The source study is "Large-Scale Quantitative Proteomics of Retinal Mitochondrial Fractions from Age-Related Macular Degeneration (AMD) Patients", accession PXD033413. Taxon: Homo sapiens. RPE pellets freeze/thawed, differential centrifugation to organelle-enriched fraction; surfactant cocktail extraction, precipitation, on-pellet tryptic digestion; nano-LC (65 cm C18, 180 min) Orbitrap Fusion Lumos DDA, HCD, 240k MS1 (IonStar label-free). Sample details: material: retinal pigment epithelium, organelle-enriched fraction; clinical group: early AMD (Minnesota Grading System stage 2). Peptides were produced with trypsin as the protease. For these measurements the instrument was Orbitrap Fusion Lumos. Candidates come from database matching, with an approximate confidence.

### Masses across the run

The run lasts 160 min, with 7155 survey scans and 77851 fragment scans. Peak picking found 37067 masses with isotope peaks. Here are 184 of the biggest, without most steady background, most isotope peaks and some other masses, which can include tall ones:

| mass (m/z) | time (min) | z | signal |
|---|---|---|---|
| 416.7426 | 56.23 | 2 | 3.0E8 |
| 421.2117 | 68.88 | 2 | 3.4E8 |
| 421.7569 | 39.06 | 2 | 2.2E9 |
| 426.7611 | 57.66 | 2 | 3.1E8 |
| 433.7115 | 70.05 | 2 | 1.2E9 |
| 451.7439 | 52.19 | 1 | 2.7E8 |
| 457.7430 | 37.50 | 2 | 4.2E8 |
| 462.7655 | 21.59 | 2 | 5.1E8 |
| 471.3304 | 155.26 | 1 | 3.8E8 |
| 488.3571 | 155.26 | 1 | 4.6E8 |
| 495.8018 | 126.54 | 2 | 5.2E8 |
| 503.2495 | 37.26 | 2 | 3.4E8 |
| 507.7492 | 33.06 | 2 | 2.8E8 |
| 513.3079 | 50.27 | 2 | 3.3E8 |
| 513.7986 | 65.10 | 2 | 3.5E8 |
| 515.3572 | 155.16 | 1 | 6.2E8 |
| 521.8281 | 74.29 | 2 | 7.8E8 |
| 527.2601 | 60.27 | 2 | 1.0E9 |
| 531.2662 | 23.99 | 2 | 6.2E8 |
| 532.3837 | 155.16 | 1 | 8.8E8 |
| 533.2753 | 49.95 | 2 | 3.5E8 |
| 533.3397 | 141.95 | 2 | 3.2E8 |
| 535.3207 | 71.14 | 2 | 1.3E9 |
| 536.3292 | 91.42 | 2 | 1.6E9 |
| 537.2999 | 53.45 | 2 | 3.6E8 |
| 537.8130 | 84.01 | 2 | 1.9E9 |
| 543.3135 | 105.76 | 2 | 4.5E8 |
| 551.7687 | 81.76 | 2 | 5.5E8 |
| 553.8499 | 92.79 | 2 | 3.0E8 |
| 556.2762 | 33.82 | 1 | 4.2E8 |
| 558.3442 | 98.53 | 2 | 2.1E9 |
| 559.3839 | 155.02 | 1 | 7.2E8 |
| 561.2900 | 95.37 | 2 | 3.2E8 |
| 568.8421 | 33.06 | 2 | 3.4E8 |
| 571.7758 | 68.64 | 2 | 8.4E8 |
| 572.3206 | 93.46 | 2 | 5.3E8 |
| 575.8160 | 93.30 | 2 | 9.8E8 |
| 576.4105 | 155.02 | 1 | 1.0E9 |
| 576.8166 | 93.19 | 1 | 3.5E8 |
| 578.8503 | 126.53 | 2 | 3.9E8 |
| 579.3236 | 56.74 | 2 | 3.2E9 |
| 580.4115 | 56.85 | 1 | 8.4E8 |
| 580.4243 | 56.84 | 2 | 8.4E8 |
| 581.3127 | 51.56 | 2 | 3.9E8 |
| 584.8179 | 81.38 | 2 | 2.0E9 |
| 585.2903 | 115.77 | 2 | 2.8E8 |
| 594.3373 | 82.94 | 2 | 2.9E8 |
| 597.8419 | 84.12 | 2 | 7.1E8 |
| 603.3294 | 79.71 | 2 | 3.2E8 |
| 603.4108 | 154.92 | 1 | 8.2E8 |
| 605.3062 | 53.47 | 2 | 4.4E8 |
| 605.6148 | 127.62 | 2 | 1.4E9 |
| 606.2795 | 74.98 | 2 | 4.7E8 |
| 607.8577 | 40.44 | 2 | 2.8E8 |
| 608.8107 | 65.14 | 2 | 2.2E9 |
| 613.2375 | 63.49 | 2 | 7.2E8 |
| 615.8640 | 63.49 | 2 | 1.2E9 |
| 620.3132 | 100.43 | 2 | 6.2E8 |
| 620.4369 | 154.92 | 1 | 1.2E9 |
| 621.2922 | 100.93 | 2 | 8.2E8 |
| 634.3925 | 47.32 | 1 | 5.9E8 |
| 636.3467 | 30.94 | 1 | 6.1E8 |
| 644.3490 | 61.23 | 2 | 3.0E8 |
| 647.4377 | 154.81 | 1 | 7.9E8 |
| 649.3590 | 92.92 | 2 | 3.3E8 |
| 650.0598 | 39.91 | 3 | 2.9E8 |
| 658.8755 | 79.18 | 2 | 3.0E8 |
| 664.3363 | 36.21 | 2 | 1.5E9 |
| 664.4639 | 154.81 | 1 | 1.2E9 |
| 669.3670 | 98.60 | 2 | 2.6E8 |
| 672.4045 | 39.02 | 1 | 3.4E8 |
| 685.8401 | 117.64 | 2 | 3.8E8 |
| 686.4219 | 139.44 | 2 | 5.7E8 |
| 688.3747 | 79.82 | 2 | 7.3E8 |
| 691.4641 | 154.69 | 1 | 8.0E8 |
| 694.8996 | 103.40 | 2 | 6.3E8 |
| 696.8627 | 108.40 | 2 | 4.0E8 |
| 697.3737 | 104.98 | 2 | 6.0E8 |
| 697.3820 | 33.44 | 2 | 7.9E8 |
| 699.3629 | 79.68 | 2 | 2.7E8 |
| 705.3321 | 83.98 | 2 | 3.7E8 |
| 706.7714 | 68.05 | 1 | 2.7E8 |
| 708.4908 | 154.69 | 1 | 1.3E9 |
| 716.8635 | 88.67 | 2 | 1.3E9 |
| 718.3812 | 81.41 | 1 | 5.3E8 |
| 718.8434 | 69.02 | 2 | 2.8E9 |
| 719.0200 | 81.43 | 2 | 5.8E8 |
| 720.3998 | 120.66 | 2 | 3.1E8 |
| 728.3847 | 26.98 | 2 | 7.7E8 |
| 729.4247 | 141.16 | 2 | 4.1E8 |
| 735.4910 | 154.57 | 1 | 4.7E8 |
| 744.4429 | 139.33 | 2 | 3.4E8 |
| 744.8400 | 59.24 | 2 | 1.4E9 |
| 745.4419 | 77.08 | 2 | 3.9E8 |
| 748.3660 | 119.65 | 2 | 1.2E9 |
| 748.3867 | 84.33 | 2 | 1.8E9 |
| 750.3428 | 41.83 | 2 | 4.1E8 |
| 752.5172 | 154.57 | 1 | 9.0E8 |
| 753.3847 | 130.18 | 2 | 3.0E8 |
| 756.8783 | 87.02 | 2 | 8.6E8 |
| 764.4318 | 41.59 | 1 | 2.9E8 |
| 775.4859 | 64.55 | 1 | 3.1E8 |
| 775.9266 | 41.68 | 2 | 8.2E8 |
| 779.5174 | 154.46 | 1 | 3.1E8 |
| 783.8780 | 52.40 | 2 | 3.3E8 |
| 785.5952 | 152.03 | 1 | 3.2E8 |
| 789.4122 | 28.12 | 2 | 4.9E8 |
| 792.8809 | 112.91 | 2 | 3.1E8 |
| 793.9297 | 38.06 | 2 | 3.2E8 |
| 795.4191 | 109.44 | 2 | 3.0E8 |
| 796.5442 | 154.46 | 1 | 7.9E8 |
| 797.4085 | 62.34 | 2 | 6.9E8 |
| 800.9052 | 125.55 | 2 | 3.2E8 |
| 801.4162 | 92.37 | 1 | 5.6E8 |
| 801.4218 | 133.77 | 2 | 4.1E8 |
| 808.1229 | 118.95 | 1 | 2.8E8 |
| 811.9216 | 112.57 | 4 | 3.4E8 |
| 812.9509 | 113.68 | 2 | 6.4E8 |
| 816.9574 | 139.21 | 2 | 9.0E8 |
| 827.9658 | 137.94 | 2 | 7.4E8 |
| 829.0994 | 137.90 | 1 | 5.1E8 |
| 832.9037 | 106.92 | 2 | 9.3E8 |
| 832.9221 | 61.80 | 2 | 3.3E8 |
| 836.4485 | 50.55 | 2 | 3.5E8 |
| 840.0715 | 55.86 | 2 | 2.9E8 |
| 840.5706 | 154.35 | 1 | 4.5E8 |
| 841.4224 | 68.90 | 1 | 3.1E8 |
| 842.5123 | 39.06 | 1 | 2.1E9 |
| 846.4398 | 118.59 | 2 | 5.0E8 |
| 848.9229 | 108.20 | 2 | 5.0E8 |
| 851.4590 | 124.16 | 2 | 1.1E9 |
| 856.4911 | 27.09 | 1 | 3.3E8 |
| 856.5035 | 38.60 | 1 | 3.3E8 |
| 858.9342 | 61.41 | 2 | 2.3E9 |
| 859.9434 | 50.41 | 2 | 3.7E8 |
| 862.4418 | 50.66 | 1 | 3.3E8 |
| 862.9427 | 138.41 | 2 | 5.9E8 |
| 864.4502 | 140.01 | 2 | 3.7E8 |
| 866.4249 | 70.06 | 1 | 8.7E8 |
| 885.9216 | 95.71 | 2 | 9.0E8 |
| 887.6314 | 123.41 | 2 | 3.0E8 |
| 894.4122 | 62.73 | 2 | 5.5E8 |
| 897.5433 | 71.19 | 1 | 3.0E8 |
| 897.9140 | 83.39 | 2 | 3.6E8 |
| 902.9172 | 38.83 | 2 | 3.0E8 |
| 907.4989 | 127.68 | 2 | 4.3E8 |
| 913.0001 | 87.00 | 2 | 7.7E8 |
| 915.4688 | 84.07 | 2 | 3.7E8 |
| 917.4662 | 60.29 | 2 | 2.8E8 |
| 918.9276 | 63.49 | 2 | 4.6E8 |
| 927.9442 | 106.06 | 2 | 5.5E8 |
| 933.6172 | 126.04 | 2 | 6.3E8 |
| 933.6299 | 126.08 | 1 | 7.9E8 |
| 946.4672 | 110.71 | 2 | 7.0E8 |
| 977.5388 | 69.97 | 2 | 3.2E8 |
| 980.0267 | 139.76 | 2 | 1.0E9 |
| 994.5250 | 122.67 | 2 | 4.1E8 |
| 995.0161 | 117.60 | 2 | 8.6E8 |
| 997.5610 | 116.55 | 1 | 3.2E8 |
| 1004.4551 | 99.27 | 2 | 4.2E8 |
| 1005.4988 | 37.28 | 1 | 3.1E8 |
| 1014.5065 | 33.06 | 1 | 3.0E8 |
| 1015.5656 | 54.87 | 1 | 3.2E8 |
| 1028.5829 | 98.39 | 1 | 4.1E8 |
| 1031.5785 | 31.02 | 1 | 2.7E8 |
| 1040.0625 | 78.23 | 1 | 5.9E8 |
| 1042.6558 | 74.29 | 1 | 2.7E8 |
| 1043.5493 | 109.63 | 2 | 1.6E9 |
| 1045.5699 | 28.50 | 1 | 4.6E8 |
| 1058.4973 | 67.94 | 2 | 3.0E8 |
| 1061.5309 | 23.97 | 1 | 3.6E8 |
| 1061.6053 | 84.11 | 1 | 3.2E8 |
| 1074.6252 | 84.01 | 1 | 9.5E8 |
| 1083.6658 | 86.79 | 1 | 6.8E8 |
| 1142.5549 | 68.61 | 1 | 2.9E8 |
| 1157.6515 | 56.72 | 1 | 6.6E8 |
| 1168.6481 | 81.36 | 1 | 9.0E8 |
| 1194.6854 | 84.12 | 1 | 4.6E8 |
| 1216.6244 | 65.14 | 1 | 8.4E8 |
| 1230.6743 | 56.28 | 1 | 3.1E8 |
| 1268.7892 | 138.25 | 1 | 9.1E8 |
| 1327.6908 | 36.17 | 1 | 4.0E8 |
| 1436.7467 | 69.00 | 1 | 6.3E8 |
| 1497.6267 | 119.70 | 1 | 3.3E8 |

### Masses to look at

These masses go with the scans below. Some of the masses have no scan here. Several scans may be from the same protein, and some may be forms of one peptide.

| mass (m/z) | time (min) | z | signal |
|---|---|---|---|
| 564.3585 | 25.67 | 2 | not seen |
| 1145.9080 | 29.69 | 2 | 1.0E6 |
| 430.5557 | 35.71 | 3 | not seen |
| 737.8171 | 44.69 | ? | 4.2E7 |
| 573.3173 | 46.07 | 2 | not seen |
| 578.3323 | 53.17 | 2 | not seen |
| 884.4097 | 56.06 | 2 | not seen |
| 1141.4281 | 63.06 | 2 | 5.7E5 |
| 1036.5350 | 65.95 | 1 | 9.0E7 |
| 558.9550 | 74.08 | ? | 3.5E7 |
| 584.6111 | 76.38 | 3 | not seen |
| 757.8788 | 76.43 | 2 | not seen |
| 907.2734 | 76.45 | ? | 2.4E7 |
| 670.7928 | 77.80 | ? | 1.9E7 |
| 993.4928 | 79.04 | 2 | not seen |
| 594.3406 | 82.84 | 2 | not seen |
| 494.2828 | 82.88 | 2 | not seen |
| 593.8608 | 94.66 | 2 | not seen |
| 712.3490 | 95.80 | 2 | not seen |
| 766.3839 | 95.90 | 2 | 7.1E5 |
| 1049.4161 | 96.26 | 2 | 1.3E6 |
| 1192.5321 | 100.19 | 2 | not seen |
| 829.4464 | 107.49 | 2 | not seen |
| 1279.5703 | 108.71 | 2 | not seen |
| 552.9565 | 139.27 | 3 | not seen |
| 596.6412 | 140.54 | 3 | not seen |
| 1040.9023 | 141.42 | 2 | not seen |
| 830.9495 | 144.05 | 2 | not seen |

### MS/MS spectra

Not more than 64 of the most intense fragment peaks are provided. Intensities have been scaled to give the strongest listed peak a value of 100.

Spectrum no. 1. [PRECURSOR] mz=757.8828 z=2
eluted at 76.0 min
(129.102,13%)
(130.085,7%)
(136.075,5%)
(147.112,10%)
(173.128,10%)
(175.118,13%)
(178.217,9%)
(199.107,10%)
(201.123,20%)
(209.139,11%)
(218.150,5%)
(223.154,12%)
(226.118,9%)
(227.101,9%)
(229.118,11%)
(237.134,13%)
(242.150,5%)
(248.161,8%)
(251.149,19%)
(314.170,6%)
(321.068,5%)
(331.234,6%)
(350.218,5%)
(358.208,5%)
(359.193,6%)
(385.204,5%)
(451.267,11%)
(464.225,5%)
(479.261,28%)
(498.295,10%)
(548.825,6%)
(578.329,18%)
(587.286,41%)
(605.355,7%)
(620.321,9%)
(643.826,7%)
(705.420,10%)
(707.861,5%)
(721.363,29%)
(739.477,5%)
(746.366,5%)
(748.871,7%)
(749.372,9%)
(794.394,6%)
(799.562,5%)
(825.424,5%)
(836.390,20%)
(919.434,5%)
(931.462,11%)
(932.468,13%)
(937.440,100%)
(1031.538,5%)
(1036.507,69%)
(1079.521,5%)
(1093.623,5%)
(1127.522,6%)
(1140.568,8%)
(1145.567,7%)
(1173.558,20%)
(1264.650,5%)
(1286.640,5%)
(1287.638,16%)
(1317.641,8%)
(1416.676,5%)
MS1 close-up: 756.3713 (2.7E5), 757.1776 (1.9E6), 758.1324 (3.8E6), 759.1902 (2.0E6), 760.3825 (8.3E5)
ID: N[+0.9840]LLHVTDTGVGMTR (0.95)
From: Endoplasmin (HSP90B1, P14625)
Annotation: 175.118 = y1; 201.123 = a2; 209.139 = internal HV-CO; 223.154 = internal LH-CO; 229.118 = b2; 237.134 = internal HV; 251.149 = internal LH; 350.218 = internal LHV; 451.267 = a4; 464.225 = y4; 479.261 = b4; 578.329 = b5; 587.286 = y11++; 620.321 = y6; 643.826 = y12++; 721.363 = y7; 748.871 = p-H2O++; 749.372 = p-NH3++; 794.394 = b7; 836.390 = y8; 919.434 = y9-H2O; 937.440 = y9; 1036.507 = y10; 1173.558 = y11; 1286.640 = y12

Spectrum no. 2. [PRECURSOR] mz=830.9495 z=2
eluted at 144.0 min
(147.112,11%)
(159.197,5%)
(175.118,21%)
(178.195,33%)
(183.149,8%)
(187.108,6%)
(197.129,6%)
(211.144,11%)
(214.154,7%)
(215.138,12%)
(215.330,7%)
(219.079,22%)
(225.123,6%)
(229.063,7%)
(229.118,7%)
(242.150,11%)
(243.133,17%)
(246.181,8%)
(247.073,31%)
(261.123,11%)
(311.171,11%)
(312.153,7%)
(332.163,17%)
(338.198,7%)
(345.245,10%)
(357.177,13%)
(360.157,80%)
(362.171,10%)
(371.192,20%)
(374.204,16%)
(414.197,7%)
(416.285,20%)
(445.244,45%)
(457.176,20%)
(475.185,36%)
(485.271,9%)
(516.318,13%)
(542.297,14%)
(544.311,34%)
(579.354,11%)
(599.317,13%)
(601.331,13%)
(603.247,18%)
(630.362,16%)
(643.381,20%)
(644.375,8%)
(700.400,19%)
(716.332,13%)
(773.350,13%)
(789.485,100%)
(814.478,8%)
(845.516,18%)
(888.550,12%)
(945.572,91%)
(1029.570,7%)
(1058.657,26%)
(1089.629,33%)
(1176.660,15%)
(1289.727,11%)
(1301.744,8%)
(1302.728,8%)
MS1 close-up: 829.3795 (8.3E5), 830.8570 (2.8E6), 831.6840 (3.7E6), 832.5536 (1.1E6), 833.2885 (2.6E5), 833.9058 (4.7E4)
ID: [+27.9949]-SMLDQLGVPLYAVVK (0.85); else S[+27.9949]MLDQLGVPLYAVVK (0.05)
The peaks do not settle the modification site.
From: Peroxiredoxin-like 2A (PRXL2A, Q9BRX8)
Annotation (first sequence): 147.112 = y1; 183.149 = internal PL-CO; 197.129 = internal VP; 211.144 = internal PL; 214.154 = internal QL-CO; 219.079 = a2; 229.063 = b2-H2O; 229.118 = internal LD; 242.150 = internal QL; 246.181 = y2; 247.073 = b2; 332.163 = a3; 345.245 = y3; 357.177 = internal LDQ; 360.157 = b3; 374.204 = internal PLY; 414.197 = internal DQLG; 416.285 = y4; 445.244 = internal PLYA; 457.176 = b4-H2O; 475.185 = b4; 544.311 = internal PLYAV; 579.354 = y5; 603.247 = b5; 643.381 = internal PLYAVV; 716.332 = b6; 773.350 = b7; 789.485 = y7; 888.550 = y8; 945.572 = y9; 1058.657 = y10; 1301.744 = y12

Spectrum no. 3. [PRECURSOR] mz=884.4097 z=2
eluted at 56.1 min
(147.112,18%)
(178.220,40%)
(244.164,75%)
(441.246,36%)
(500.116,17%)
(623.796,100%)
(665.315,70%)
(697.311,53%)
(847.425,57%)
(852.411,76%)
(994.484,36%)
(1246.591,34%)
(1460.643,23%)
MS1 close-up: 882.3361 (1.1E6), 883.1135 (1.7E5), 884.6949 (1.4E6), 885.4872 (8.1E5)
ID: RVFITDDFHDM[+15.9949]MPK (0.85); else RVFITDDFHDMM[+15.9949]PK (0.05)
The peaks do not settle the modification site.
From: Endoplasmin (HSP90B1, P14625)
Annotation (first sequence): 147.112 = y1; 244.164 = y2; 623.796 = b10++; 697.311 = b11++; 847.425 = b7; 852.411 = p-CH4SO++; 994.484 = b8; 1246.591 = b10

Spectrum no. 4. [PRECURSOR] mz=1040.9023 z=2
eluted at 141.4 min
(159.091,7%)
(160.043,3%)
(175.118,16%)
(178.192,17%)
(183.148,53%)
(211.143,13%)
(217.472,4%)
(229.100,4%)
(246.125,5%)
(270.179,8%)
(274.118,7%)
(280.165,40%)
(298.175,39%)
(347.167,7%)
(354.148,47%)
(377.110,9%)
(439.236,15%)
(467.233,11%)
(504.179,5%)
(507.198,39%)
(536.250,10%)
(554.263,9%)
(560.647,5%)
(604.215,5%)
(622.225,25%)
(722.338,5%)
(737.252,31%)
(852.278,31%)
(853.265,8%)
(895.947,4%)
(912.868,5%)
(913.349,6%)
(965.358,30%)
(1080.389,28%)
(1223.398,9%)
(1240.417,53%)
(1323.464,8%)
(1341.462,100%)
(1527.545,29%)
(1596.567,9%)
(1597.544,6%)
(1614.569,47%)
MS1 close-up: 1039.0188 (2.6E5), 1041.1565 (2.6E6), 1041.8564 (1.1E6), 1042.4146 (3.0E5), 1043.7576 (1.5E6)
ID: C[+39.9949]IPISWTC[+57.0215]DLDDDC[+57.0215]GDR (0.75)
From: Prolow-density lipoprotein receptor-related protein 1 (LRP1, Q07954), if the peptide is right
Annotation: 159.091 = Imm-W; 175.118 = y1; 183.148 = internal IP-CO; 211.143 = internal IP; 229.100 = a2; 246.125 = internal SW-CO; 274.118 = internal SW; 280.165 = internal PIS-H2O; 298.175 = internal PIS; 347.167 = y3; 354.148 = b3; 377.110 = internal TC[+57.0215]D; 439.236 = a4; 467.233 = b4; 504.179 = internal C[+57.0215]DLD; 507.198 = y4; 536.250 = b5-H2O; 554.263 = b5; 604.215 = y5-H2O; 622.225 = y5; 722.338 = b6-H2O; 737.252 = y6; 852.278 = y7; 912.868 = y15++; 965.358 = y8; 1080.389 = y9; 1223.398 = y10-NH3; 1240.417 = y10; 1323.464 = y11-H2O; 1341.462 = y11; 1527.545 = y12; 1596.567 = y13-H2O; 1597.544 = y13-NH3; 1614.569 = y13

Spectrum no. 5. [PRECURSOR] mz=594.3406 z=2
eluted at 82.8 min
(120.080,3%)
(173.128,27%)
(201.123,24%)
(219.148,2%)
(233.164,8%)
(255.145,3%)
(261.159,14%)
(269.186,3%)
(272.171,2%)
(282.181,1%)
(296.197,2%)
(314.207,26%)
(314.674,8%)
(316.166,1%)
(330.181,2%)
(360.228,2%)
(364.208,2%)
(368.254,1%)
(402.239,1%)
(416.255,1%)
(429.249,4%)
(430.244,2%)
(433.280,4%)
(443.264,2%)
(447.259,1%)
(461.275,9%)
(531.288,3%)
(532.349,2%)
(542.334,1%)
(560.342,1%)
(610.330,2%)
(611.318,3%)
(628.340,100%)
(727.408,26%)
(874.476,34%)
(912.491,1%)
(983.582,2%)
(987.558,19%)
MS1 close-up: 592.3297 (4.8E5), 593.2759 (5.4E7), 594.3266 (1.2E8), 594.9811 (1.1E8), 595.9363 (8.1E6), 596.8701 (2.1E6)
ID: SILFVPTSAPR (0.99)
From: Endoplasmin (HSP90B1, P14625)
Annotation: 120.080 = Imm-F; 173.128 = a2; 201.123 = b2; 233.164 = internal LF-CO; 255.145 = y2-NH3; 261.159 = internal LF; 272.171 = y2; 296.197 = b3-H2O; 314.207 = b3; 314.674 = y6++; 360.228 = internal LFV; 364.208 = y7++; 430.244 = y4; 433.280 = a4; 443.264 = b4-H2O; 461.275 = b4; 531.288 = y5; 532.349 = a5; 542.334 = b5-H2O; 560.342 = b5; 610.330 = y6-H2O; 611.318 = y6-NH3; 628.340 = y6; 727.408 = y7; 874.476 = y8; 987.558 = y9

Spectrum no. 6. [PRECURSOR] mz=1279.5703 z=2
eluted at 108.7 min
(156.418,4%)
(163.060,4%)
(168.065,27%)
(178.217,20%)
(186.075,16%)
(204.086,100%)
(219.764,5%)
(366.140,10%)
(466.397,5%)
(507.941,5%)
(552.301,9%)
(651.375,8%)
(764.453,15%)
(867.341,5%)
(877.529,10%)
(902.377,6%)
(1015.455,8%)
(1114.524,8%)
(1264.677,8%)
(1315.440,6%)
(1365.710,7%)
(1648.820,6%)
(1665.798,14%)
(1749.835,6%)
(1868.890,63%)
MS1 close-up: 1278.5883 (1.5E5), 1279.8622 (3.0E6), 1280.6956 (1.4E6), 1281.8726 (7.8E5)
ID: no confident match

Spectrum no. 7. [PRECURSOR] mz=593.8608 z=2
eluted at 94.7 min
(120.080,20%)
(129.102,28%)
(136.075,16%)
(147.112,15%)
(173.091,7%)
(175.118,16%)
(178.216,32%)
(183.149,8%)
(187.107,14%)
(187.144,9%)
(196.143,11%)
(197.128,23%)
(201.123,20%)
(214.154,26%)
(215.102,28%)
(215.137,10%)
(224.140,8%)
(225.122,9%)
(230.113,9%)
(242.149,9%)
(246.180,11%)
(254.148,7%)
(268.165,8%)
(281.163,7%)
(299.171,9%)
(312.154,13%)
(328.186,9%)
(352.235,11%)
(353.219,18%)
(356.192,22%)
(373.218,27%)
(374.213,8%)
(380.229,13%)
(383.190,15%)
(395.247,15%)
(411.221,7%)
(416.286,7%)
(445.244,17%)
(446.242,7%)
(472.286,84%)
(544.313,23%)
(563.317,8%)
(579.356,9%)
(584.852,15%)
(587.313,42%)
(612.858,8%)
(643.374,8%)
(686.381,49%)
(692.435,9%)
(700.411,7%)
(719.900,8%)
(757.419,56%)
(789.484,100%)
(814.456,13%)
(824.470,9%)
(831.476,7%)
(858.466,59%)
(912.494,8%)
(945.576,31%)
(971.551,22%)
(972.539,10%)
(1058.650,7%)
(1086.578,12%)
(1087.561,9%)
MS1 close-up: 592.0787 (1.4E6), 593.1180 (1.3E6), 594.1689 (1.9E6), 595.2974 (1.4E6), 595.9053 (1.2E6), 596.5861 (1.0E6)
Compared with scan 2, this peptide measures about 474.18 Da lighter. The peaks in common include that scan's y1, y2, y4, y5, y7, y9 and y10. Moved by the same mass: scan 2's b6 to 242.149 (b2 here), b7 to 299.171 (b3 here).
ID: QLGVPLYAVVK (0.99)
From: Peroxiredoxin-like 2A (PRXL2A, Q9BRX8)
Annotation: 129.102 = y1-H2O; 136.075 = Imm-Y; 147.112 = y1; 214.154 = a2; 224.140 = b2-H2O; 225.122 = b2-NH3; 242.149 = b2; 246.180 = y2; 254.148 = internal GVP; 281.163 = b3-H2O; 299.171 = b3; 380.229 = b4-H2O; 395.247 = y7++; 416.286 = y4; 445.244 = internal PLYA; 544.313 = internal PLYAV; 579.356 = y5; 584.852 = p-H2O++; 692.435 = y6; 789.484 = y7; 824.470 = b8-H2O; 945.576 = y9; 1058.650 = y10

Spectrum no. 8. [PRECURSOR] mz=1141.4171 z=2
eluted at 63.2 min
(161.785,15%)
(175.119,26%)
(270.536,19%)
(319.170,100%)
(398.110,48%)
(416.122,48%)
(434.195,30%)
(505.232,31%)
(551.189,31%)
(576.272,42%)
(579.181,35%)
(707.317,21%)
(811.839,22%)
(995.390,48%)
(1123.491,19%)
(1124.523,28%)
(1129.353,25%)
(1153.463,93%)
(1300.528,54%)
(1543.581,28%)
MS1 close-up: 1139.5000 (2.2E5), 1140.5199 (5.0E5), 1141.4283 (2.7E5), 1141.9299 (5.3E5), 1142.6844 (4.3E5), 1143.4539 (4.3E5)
ID: [-17.0265]-QC[+57.0215]SGYC[+57.0215]ENFGTC[+57.0215]QMAADGSR (0.99)
From: Prolow-density lipoprotein receptor-related protein 1 (LRP1, Q07954)
Annotation: 175.119 = y1; 319.170 = y3; 398.110 = b4-H2O; 416.122 = b4; 434.195 = y4; 505.232 = y5; 551.189 = a5; 576.272 = y6; 579.181 = b5; 707.317 = y7; 995.390 = y9; 1129.353 = b9; 1153.463 = y11; 1300.528 = y12

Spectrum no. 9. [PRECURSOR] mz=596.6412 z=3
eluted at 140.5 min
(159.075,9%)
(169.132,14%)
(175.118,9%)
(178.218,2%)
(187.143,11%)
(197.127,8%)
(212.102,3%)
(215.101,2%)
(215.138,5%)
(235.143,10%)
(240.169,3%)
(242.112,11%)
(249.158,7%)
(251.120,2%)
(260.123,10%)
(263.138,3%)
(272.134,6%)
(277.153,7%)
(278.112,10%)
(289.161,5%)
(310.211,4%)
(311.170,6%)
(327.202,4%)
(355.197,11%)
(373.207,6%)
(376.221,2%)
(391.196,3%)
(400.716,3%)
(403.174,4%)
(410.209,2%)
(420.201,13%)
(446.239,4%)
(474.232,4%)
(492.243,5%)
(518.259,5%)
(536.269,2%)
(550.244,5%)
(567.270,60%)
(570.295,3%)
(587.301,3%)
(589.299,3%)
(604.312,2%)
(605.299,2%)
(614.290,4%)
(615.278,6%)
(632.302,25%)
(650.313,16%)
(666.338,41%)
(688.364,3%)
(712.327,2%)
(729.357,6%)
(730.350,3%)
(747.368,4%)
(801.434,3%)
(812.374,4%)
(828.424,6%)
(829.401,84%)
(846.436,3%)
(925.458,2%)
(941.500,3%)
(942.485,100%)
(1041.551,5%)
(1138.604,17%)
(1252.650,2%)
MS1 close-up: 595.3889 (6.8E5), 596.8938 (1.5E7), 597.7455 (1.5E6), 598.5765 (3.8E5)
ID: SATIYNPVIYVFMNR (0.99)
From: Medium-wave-sensitive opsin 2 (OPN1MW2, P0DN77) (or a close relative)
Annotation: 159.075 = b2; 169.132 = internal PV-CO; 175.118 = y1; 187.143 = internal TI-CO; 197.127 = internal PV; 212.102 = internal NP; 215.138 = internal TI; 235.143 = internal YV-CO; 242.112 = b3-H2O; 249.158 = internal IY-CO; 260.123 = b3; 263.138 = internal YV; 272.134 = y2-NH3; 277.153 = internal IY; 278.112 = internal YN; 289.161 = y2; 310.211 = internal PVI; 311.170 = internal NPV; 355.197 = b4-H2O; 373.207 = b4; 376.221 = internal VIY; 391.196 = internal IYN; 403.174 = y3-NH3; 410.209 = internal YVF; 420.201 = y3; 474.232 = internal YNPV; 492.243 = internal TIYN; 518.259 = b5-H2O; 536.269 = b5; 550.244 = y4-NH3; 567.270 = y4; 632.302 = b6-H2O; 650.313 = b6; 666.338 = y5; 729.357 = b7-H2O; 747.368 = b7; 812.374 = y6-NH3; 828.424 = b8-H2O; 829.401 = y6; 846.436 = b8; 925.458 = y7-NH3; 941.500 = b9-H2O; 942.485 = y7; 1041.551 = y8; 1138.604 = y9; 1252.650 = y10

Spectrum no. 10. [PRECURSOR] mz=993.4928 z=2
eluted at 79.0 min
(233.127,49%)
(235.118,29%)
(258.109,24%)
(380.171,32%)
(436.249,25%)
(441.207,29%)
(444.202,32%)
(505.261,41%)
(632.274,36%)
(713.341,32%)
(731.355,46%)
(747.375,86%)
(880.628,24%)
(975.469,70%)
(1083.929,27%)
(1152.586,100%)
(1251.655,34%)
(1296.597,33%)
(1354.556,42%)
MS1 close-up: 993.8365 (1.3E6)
ID: unknown

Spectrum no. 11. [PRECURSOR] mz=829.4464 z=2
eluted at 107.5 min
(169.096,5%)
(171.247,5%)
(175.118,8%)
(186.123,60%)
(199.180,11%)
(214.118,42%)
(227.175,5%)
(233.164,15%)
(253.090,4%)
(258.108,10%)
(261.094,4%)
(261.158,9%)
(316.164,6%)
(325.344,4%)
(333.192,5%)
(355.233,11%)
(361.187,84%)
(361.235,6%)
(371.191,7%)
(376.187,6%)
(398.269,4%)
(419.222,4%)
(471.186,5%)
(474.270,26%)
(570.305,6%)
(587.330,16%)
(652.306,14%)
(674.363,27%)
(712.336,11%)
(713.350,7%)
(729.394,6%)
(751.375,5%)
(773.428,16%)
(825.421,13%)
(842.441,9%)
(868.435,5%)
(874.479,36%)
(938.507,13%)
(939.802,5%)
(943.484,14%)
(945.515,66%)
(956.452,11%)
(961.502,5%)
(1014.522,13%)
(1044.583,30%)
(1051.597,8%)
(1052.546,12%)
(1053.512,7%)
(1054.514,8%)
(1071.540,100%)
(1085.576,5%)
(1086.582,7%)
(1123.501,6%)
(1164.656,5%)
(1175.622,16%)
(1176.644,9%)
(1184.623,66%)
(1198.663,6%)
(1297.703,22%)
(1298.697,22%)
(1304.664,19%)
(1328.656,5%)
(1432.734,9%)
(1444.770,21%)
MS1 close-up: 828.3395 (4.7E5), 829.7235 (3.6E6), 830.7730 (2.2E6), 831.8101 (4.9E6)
ID: NVFIIGATNRPDIID (0.99)
From: Transitional endoplasmic reticulum ATPase (VCP, P55072)
Annotation: 186.123 = a2; 199.180 = internal II-CO; 214.118 = b2; 227.175 = internal II; 233.164 = internal FI-CO; 261.158 = internal FI; 333.192 = a3; 355.233 = internal IIGA; 361.187 = b3; 474.270 = b4; 842.441 = y7; 943.484 = y8; 1014.522 = y9; 1054.514 = y10-NH3; 1071.540 = y10; 1184.623 = y11; 1297.703 = y12; 1298.697 = b12; 1444.770 = y13

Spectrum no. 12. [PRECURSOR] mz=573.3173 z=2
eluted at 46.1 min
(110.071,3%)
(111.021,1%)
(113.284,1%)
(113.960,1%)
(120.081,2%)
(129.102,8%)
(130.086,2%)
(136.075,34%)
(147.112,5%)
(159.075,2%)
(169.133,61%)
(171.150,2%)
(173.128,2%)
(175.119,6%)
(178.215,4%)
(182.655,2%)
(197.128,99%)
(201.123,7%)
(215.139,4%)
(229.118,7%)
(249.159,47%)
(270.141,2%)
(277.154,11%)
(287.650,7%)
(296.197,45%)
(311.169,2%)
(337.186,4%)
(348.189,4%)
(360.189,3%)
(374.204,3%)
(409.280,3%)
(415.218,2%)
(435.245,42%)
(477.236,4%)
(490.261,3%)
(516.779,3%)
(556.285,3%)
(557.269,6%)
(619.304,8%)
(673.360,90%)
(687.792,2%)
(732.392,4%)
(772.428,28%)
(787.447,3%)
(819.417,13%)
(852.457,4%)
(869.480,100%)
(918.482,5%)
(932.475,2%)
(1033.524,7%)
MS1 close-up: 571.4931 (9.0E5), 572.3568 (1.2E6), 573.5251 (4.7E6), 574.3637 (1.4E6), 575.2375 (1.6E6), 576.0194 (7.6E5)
ID: LYPVVPTNSR (0.99)
From: Sterol 26-hydroxylase, mitochondrial (CYP27A1, Q02318)
Annotation: 136.075 = Imm-Y; 169.133 = internal PV-CO; 175.119 = y1; 197.128 = internal PV; 249.159 = a2; 277.154 = b2; 287.650 = y5++; 296.197 = internal PVV; 337.186 = y6++; 360.189 = internal YPV; 374.204 = b3; 435.245 = y8++; 477.236 = y4; 516.779 = y9++; 556.285 = y5-H2O; 557.269 = y5-NH3; 673.360 = y6; 772.428 = y7; 852.457 = y8-NH3; 869.480 = y8

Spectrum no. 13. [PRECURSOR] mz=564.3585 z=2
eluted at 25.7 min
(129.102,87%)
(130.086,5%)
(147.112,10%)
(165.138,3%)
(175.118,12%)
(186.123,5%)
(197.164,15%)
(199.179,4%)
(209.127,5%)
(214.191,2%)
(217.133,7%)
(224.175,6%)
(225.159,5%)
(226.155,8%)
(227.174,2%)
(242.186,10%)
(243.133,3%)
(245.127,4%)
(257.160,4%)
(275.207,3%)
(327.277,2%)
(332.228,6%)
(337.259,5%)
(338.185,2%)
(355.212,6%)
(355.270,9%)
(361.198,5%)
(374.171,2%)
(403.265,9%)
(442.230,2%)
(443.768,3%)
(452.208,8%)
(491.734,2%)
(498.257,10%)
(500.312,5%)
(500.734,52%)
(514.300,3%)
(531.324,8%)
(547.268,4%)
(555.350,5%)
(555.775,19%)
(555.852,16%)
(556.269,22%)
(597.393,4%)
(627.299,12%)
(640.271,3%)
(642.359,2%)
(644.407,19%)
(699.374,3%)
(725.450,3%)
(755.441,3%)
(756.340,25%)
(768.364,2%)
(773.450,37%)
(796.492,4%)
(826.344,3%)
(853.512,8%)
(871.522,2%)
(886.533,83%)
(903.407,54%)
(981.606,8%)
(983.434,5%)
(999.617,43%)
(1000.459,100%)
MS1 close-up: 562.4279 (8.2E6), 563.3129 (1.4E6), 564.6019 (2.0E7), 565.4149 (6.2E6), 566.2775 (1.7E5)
ID: KLIELQAGKK (0.99)
From: Glucosidase 2 subunit beta (PRKCSH, P14314)
Annotation: 129.102 = y1-H2O; 130.086 = y1-NH3; 147.112 = y1; 214.191 = a2; 224.175 = b2-H2O; 225.159 = b2-NH3; 242.186 = b2; 257.160 = internal AGK; 275.207 = y2; 327.277 = a3; 332.228 = y3; 337.259 = b3-H2O; 355.270 = b3; 403.265 = y4; 442.230 = internal ELQA; 443.768 = y8++; 500.312 = y9++; 514.300 = y5-NH3; 531.324 = y5; 555.350 = p-H2O++; 555.852 = p-NH3++; 597.393 = b5; 644.407 = y6; 725.450 = b6; 755.441 = y7-H2O; 773.450 = y7; 796.492 = b7; 853.512 = b8; 886.533 = y8; 981.606 = b9; 999.617 = y9
Likely interfering peptide: KPFEEHWR, charge 2, m/z 564.78; its peaks: 175.118 = y1; 226.155 = b2; 361.198 = y2; 498.257 = y3; 627.299 = y4; 756.340 = y5; 768.364 = b6; 903.407 = y6; 1000.459 = y7

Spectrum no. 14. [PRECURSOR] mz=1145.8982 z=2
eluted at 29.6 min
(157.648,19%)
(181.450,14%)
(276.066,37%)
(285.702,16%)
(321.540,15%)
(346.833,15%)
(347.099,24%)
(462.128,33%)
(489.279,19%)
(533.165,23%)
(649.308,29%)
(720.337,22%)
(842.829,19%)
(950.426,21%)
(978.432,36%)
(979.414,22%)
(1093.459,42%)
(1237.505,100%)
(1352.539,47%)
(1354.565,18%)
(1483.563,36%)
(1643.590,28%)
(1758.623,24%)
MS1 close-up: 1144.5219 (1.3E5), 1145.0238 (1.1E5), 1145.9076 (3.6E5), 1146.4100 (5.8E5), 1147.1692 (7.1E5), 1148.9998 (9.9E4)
ID: C[+57.0215]DADADC[+57.0215]MDGSDEEAC[+57.0215]GTGVR (0.99)
From: Prolow-density lipoprotein receptor-related protein 1 (LRP1, Q07954)
Annotation: 276.066 = b2; 347.099 = b3; 462.128 = b4; 489.279 = y5; 533.165 = b5; 649.308 = y6; 720.337 = y7; 978.432 = y9; 1093.459 = y10; 1237.505 = y12; 1352.539 = y13; 1483.563 = y14; 1643.590 = y15; 1758.623 = y16

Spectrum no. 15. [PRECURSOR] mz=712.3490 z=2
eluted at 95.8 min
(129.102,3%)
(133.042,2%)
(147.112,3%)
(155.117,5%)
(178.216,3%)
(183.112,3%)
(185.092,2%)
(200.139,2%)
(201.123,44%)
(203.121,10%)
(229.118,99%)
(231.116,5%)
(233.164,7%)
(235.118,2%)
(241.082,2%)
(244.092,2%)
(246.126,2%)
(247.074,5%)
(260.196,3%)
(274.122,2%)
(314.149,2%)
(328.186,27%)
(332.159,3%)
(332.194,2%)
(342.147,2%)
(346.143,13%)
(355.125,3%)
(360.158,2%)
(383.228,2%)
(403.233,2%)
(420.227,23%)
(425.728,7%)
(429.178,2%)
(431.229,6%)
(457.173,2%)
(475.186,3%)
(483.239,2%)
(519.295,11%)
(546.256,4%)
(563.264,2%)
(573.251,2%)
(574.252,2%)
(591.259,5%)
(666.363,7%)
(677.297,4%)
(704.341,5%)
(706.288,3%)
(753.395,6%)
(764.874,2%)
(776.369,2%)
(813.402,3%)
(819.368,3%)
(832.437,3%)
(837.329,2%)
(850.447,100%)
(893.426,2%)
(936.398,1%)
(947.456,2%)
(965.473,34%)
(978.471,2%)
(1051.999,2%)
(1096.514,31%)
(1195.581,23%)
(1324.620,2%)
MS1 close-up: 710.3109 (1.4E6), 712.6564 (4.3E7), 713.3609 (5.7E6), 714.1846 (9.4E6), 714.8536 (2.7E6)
ID: VEVMDPSFVC[+57.0215]LK (0.99)
From: Prosaposin (PSAP, P07602)
Annotation: 129.102 = y1-H2O; 133.042 = Imm-C(cam); 147.112 = y1; 185.092 = internal PS; 201.123 = a2; 203.121 = internal VM-CO; 229.118 = b2; 231.116 = internal VM; 246.126 = internal C[+57.0215]L-CO; 247.074 = internal MD; 260.196 = y2; 274.122 = internal C[+57.0215]L; 314.149 = internal PSF-H2O; 328.186 = b3; 332.159 = internal PSF; 342.147 = internal EVM-H2O; 346.143 = internal VMD; 360.158 = internal EVM; 420.227 = y3; 425.728 = y7++; 431.229 = internal PSFV; 475.186 = internal EVMD; 483.239 = y8++; 519.295 = y4; 546.256 = a5; 574.252 = b5; 591.259 = internal PSFVC[+57.0215]; 666.363 = y5; 704.341 = internal PSFVC[+57.0215]L; 753.395 = y6; 832.437 = y7-H2O; 850.447 = y7; 947.456 = y8-H2O; 965.473 = y8; 1096.514 = y9; 1195.581 = y10; 1324.620 = y11

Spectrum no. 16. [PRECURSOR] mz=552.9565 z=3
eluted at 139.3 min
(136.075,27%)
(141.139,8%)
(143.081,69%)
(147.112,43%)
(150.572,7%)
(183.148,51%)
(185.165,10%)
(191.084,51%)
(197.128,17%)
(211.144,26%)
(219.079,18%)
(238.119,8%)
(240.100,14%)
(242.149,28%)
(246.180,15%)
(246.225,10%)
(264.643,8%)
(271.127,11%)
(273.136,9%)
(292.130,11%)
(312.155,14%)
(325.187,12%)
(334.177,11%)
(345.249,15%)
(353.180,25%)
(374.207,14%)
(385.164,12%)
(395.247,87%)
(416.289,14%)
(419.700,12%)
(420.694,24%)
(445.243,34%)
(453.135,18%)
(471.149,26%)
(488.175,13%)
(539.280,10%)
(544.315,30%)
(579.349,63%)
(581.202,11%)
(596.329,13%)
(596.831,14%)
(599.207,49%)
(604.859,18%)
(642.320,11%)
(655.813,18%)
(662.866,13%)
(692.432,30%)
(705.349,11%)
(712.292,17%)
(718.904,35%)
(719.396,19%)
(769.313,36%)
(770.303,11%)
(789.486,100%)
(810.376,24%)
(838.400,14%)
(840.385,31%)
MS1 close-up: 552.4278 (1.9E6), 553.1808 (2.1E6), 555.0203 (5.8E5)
Relative to scan 2, this peptide measures about 4.04 Da lighter. The peaks in common include that scan's y1, y2, y3, y4, y5 and y7. Shifted by that mass: scan 2's b4 to 471.149, b5 to 599.207, b6 to 712.292, b7 to 769.313.
ID: SMLDQLGVPLYAVVK, carrying an aluminium ion in place of three protons (+23.958 Da) at an undetermined site (0.90)
From: Peroxiredoxin-like 2A (PRXL2A, Q9BRX8)
Annotation: 136.075 = Imm-Y; 147.112 = y1; 183.148 = internal PL-CO; 191.084 = a2; 197.128 = internal VP; 211.144 = internal PL; 219.079 = b2; 242.149 = internal QL; 246.180 = y2; 334.177 = internal YAV; 345.249 = y3; 374.207 = internal PLY; 395.247 = y7++; 416.289 = y4; 445.243 = internal PLYA; 453.135 = b4-H2O; 471.149 = b4; 544.315 = internal PLYAV; 579.349 = y5; 581.202 = b5-H2O; 599.207 = b5; 692.432 = y6; 712.292 = b6; 769.313 = b7; 789.486 = y7

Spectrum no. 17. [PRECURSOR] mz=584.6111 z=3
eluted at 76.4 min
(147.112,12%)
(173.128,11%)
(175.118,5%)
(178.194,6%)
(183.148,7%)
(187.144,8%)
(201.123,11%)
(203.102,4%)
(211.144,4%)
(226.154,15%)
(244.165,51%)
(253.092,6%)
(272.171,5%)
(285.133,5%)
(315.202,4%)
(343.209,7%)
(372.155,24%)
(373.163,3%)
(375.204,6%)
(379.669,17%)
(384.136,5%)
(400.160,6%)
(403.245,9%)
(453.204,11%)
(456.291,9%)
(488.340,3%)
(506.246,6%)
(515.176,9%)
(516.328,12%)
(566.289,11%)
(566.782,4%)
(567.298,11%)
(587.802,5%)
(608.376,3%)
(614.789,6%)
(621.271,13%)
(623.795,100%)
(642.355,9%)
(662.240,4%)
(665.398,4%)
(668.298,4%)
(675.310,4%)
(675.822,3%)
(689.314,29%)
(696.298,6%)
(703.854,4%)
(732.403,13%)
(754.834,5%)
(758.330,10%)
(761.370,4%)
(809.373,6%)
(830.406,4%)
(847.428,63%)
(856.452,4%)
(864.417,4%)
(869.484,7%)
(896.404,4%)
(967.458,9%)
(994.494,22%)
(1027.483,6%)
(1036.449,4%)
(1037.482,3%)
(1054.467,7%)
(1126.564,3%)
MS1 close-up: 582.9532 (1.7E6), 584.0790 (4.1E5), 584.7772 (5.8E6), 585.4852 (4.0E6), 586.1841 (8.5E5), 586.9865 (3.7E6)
Relative to scan 3, this peptide measures about 15.99 Da lighter. The peaks in common include scan 3's b7, b8, b10++, y1 and y2. Moved by the same mass, divided by the ion's charge: that scan's b11++ to 689.314.
ID: RVFITDDFHDMMPK (0.99)
From: Endoplasmin (HSP90B1, P14625)
Annotation: 147.112 = y1; 226.154 = y2-H2O; 244.165 = y2; 253.092 = internal HD; 285.133 = internal FH; 375.204 = y3; 379.669 = y6++; 400.160 = internal DFH; 403.245 = b3; 453.204 = y7++; 506.246 = y4; 515.176 = internal HDMM; 516.328 = b4; 614.789 = b10-H2O++; 621.271 = y5; 623.795 = b10++; 689.314 = b11++; 732.403 = b6; 754.834 = b12++; 758.330 = y6; 830.406 = b7-NH3; 847.428 = b7; 994.494 = b8

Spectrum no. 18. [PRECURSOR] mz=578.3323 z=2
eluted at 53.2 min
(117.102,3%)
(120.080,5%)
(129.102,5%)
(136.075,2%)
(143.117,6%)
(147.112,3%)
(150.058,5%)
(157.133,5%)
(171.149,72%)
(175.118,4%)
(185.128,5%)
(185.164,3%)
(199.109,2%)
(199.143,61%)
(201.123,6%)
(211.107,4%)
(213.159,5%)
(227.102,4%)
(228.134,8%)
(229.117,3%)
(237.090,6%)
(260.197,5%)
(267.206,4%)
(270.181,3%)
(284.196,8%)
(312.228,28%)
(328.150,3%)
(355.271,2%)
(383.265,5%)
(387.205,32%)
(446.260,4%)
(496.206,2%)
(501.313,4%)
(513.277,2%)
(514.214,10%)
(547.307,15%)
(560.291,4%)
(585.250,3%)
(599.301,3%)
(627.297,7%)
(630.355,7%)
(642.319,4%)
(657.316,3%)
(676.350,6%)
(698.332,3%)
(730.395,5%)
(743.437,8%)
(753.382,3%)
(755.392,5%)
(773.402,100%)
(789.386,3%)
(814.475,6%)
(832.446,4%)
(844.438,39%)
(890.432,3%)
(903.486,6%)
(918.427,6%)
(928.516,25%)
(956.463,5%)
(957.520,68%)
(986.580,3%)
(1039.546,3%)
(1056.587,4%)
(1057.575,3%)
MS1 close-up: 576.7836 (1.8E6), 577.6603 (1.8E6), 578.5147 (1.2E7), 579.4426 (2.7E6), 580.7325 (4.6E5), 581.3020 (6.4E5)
ID: VVLAPETGELK (0.99)
From: Sterol 26-hydroxylase, mitochondrial (CYP27A1, Q02318)
Annotation: 129.102 = y1-H2O; 147.112 = y1; 157.133 = internal LA-CO; 171.149 = a2; 185.128 = internal LA; 185.164 = internal VL-CO; 199.109 = internal PE-CO; 199.143 = b2; 213.159 = internal VL; 227.102 = internal PE; 260.197 = y2; 284.196 = internal VLA; 312.228 = b3; 328.150 = internal PET; 355.271 = a4; 383.265 = b4; 387.205 = y7++; 446.260 = y4; 514.214 = internal PETGE; 547.307 = y5; 627.297 = internal PETGEL; 676.350 = y6; 755.392 = y7-H2O; 773.402 = y7; 844.438 = y8; 957.520 = y9; 1056.587 = y10
Likely interfering peptide: VQNALEVNLR, charge 2, m/z 578.33; its peaks: 175.118 = y1; 228.134 = b2; 501.313 = y4; 630.355 = y5; 743.437 = y6; 814.475 = y7; 928.516 = y8

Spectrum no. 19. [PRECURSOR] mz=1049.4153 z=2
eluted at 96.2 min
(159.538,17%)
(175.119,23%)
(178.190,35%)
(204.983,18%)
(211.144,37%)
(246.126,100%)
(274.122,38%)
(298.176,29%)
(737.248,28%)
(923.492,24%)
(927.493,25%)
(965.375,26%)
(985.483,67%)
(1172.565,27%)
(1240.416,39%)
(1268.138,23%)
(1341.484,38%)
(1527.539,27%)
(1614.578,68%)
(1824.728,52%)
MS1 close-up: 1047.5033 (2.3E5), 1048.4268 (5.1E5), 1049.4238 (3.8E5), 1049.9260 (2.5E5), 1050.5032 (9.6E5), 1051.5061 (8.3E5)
ID: C[+57.0215]IPISWTC[+57.0215]DLDDDC[+57.0215]GDR (0.99)
From: Prolow-density lipoprotein receptor-related protein 1 (LRP1, Q07954)
Annotation: 175.119 = y1; 211.144 = internal IP; 246.126 = a2; 274.122 = b2; 298.176 = internal PIS; 737.248 = y6; 965.375 = y8; 1240.416 = y10; 1341.484 = y11; 1527.539 = y12; 1614.578 = y13; 1824.728 = y15

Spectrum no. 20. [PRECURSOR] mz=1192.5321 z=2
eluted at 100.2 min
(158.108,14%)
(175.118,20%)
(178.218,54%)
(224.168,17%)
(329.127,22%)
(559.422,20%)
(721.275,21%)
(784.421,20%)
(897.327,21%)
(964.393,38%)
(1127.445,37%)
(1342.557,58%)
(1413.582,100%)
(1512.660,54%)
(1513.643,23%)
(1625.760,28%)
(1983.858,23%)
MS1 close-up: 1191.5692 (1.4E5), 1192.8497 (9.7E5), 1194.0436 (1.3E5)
ID: LTESPC[+57.0215]ALVASQYGWS[+27.9949]GNMER (0.35)
From: Endoplasmin (HSP90B1, P14625), if the peptide is right
Annotation: 175.118 = y1; 329.127 = internal PC[+57.0215]A; 964.393 = y8; 1127.445 = y9; 1342.557 = y11; 1413.582 = y12; 1512.660 = y13; 1625.760 = y14

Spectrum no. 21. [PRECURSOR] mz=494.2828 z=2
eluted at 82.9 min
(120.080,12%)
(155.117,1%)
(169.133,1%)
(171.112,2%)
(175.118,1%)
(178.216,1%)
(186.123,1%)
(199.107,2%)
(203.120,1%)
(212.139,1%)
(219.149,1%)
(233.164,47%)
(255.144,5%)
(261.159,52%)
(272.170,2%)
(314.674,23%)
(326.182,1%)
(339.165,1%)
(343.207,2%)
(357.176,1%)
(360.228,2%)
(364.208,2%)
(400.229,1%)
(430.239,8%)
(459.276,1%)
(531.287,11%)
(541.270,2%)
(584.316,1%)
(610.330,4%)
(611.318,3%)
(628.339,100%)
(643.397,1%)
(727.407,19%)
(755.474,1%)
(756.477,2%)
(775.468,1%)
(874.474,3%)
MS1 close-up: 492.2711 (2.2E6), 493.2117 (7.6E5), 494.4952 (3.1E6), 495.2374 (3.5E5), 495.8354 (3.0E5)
Compared with scan 5, this peptide measures about 200.12 Da lighter. Shared peaks include scan 5's y2, y4, y5, y6, y6++, y7, y7++ and y8. Moved by the same mass: that scan's b4 to 261.159 (b2 here), b5 to 360.228 (b3 here).
ID: LFVPTSAPR (0.99)
From: Endoplasmin (HSP90B1, P14625)
Annotation: 120.080 = Imm-F; 171.112 = internal PT-CO; 175.118 = y1; 199.107 = internal PT; 233.164 = a2; 255.144 = y2-NH3; 261.159 = b2; 272.170 = y2; 314.674 = y6++; 326.182 = y3-NH3; 343.207 = y3; 357.176 = internal PTSA; 360.228 = b3; 364.208 = y7++; 430.239 = y4; 531.287 = y5; 610.330 = y6-H2O; 611.318 = y6-NH3; 628.339 = y6; 727.407 = y7; 874.474 = y8

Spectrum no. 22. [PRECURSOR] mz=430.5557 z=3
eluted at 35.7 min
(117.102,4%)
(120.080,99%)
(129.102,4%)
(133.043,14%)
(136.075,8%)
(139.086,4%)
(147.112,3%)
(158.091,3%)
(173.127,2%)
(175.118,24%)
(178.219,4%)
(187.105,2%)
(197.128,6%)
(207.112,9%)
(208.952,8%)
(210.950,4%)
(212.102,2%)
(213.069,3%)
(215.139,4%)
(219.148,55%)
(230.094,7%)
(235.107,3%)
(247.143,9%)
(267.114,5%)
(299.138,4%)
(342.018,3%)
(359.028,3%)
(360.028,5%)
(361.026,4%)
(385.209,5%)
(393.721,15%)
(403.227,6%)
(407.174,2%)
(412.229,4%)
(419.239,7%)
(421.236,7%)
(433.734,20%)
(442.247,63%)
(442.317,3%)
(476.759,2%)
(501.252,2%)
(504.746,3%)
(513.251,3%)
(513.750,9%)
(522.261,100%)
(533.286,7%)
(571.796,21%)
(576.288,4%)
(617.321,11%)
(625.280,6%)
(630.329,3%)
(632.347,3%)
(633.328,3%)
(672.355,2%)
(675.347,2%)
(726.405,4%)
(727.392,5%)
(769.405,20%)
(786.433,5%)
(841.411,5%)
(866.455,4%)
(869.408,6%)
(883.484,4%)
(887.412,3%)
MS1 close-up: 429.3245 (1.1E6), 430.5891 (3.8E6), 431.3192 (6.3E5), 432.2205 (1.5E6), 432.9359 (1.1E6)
ID: FVC[+57.0215]PPNRPFR (0.99)
From: Prolow-density lipoprotein receptor-related protein 1 (LRP1, Q07954)
Annotation: 120.080 = Imm-F; 133.043 = Imm-C(cam); 158.091 = y1-NH3; 175.118 = y1; 212.102 = internal PN; 219.148 = a2; 247.143 = b2; 385.209 = y6-NH3++; 393.721 = y6++; 407.174 = b3; 419.239 = y3; 433.734 = y7-NH3++; 442.247 = y7++; 513.750 = y8-NH3++; 522.261 = y8++; 571.796 = y9++; 672.355 = y5-NH3; 769.405 = y6-NH3; 786.433 = y6; 866.455 = y7-NH3; 883.484 = y7

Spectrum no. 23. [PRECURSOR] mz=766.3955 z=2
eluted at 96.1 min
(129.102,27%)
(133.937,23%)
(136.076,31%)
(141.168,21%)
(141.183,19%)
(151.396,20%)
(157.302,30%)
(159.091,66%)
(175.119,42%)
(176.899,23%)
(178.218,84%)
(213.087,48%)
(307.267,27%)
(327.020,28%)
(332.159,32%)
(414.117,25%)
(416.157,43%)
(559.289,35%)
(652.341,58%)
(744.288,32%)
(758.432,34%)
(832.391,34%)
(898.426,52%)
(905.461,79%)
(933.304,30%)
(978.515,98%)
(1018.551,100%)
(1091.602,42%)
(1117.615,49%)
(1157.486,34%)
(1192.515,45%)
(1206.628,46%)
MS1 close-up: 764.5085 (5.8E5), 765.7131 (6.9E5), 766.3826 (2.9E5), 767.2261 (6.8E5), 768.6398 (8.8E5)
ID: IDPDLGYSFLHVR (0.99)
From: Frizzled-3 (FZD3, Q9NPG1)
Annotation: 136.076 = Imm-Y; 175.119 = y1; 652.341 = y11++; 758.432 = y6; 978.515 = y8; 1091.602 = y9; 1206.628 = y10

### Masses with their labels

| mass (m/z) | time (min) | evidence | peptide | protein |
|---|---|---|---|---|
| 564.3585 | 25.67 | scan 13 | KLIELQAGKK | PRKCSH |
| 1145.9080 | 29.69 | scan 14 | C[+57.0215]DADADC[+57.0215]MDGSDEEAC[+57.0215]GTGVR | LRP1 |
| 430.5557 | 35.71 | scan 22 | FVC[+57.0215]PPNRPFR | LRP1 |
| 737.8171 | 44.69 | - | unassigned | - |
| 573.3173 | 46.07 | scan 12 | LYPVVPTNSR | CYP27A1 |
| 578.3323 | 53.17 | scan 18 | VVLAPETGELK | CYP27A1 |
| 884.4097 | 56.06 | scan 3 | RVFITDDFHDM[+15.9949]MPK (site uncertain) | HSP90B1 |
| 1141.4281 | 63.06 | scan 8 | [-17.0265]-QC[+57.0215]SGYC[+57.0215]ENFGTC[+57.0215]QMAADGSR | LRP1 |
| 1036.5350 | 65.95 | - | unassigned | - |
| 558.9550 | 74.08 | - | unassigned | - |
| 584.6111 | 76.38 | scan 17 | RVFITDDFHDMMPK | HSP90B1 |
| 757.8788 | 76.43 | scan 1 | N[+0.9840]LLHVTDTGVGMTR | HSP90B1 |
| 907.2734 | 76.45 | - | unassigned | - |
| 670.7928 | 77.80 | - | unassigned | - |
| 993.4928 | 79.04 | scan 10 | unassigned | - |
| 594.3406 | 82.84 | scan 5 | SILFVPTSAPR | HSP90B1 |
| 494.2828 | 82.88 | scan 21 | LFVPTSAPR | HSP90B1 |
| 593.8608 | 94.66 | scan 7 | QLGVPLYAVVK | PRXL2A |
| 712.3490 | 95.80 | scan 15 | VEVMDPSFVC[+57.0215]LK | PSAP |
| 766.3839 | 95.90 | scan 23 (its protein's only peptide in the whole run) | IDPDLGYSFLHVR | FZD3 (rests on one peptide) |
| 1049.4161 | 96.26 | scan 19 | C[+57.0215]IPISWTC[+57.0215]DLDDDC[+57.0215]GDR | LRP1 |
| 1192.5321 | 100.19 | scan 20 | LTESPC[+57.0215]ALVASQYGWS[+27.9949]GNMER (only a guess) | HSP90B1, if the peptide is right |
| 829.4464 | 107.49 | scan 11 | NVFIIGATNRPDIID | VCP |
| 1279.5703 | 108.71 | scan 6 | unassigned | - |
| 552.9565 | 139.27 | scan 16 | SMLDQLGVPLYAVVK with an aluminium ion in place of three protons (+23.958 Da); the site is not settled | PRXL2A |
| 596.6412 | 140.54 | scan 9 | SATIYNPVIYVFMNR | OPN1MW2 (or a close relative) |
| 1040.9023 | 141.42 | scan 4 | C[+39.9949]IPISWTC[+57.0215]DLDDDC[+57.0215]GDR (uncertain) | LRP1, if the peptide is right |
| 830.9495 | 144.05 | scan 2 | [+27.9949]-SMLDQLGVPLYAVVK (site uncertain) | PRXL2A |

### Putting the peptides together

- Scans 1, 3, 5, 17 and 21: 4 peptides of Endoplasmin (HSP90B1, P14625). These scans cover residues 143-156, 385-395 and 415-428 of its 803 residues. Scan 20 may belong here too.
- Scans 2, 7 and 16: 2 peptides of Peroxiredoxin-like 2A (PRXL2A, Q9BRX8). These scans cover residues 100-114 of its 229 residues.
- Scans 8, 14, 19 and 22: 4 peptides of Prolow-density lipoprotein receptor-related protein 1 (LRP1, Q07954). These scans cover residues 948-964, 3632-3652, 3693-3702 and 4307-4326 of its 4544 residues. Scan 4 may belong here too.
- Scans 12 and 18: 2 peptides of Sterol 26-hydroxylase, mitochondrial (CYP27A1, Q02318). These scans cover residues 396-405 and 499-509 of its 531 residues.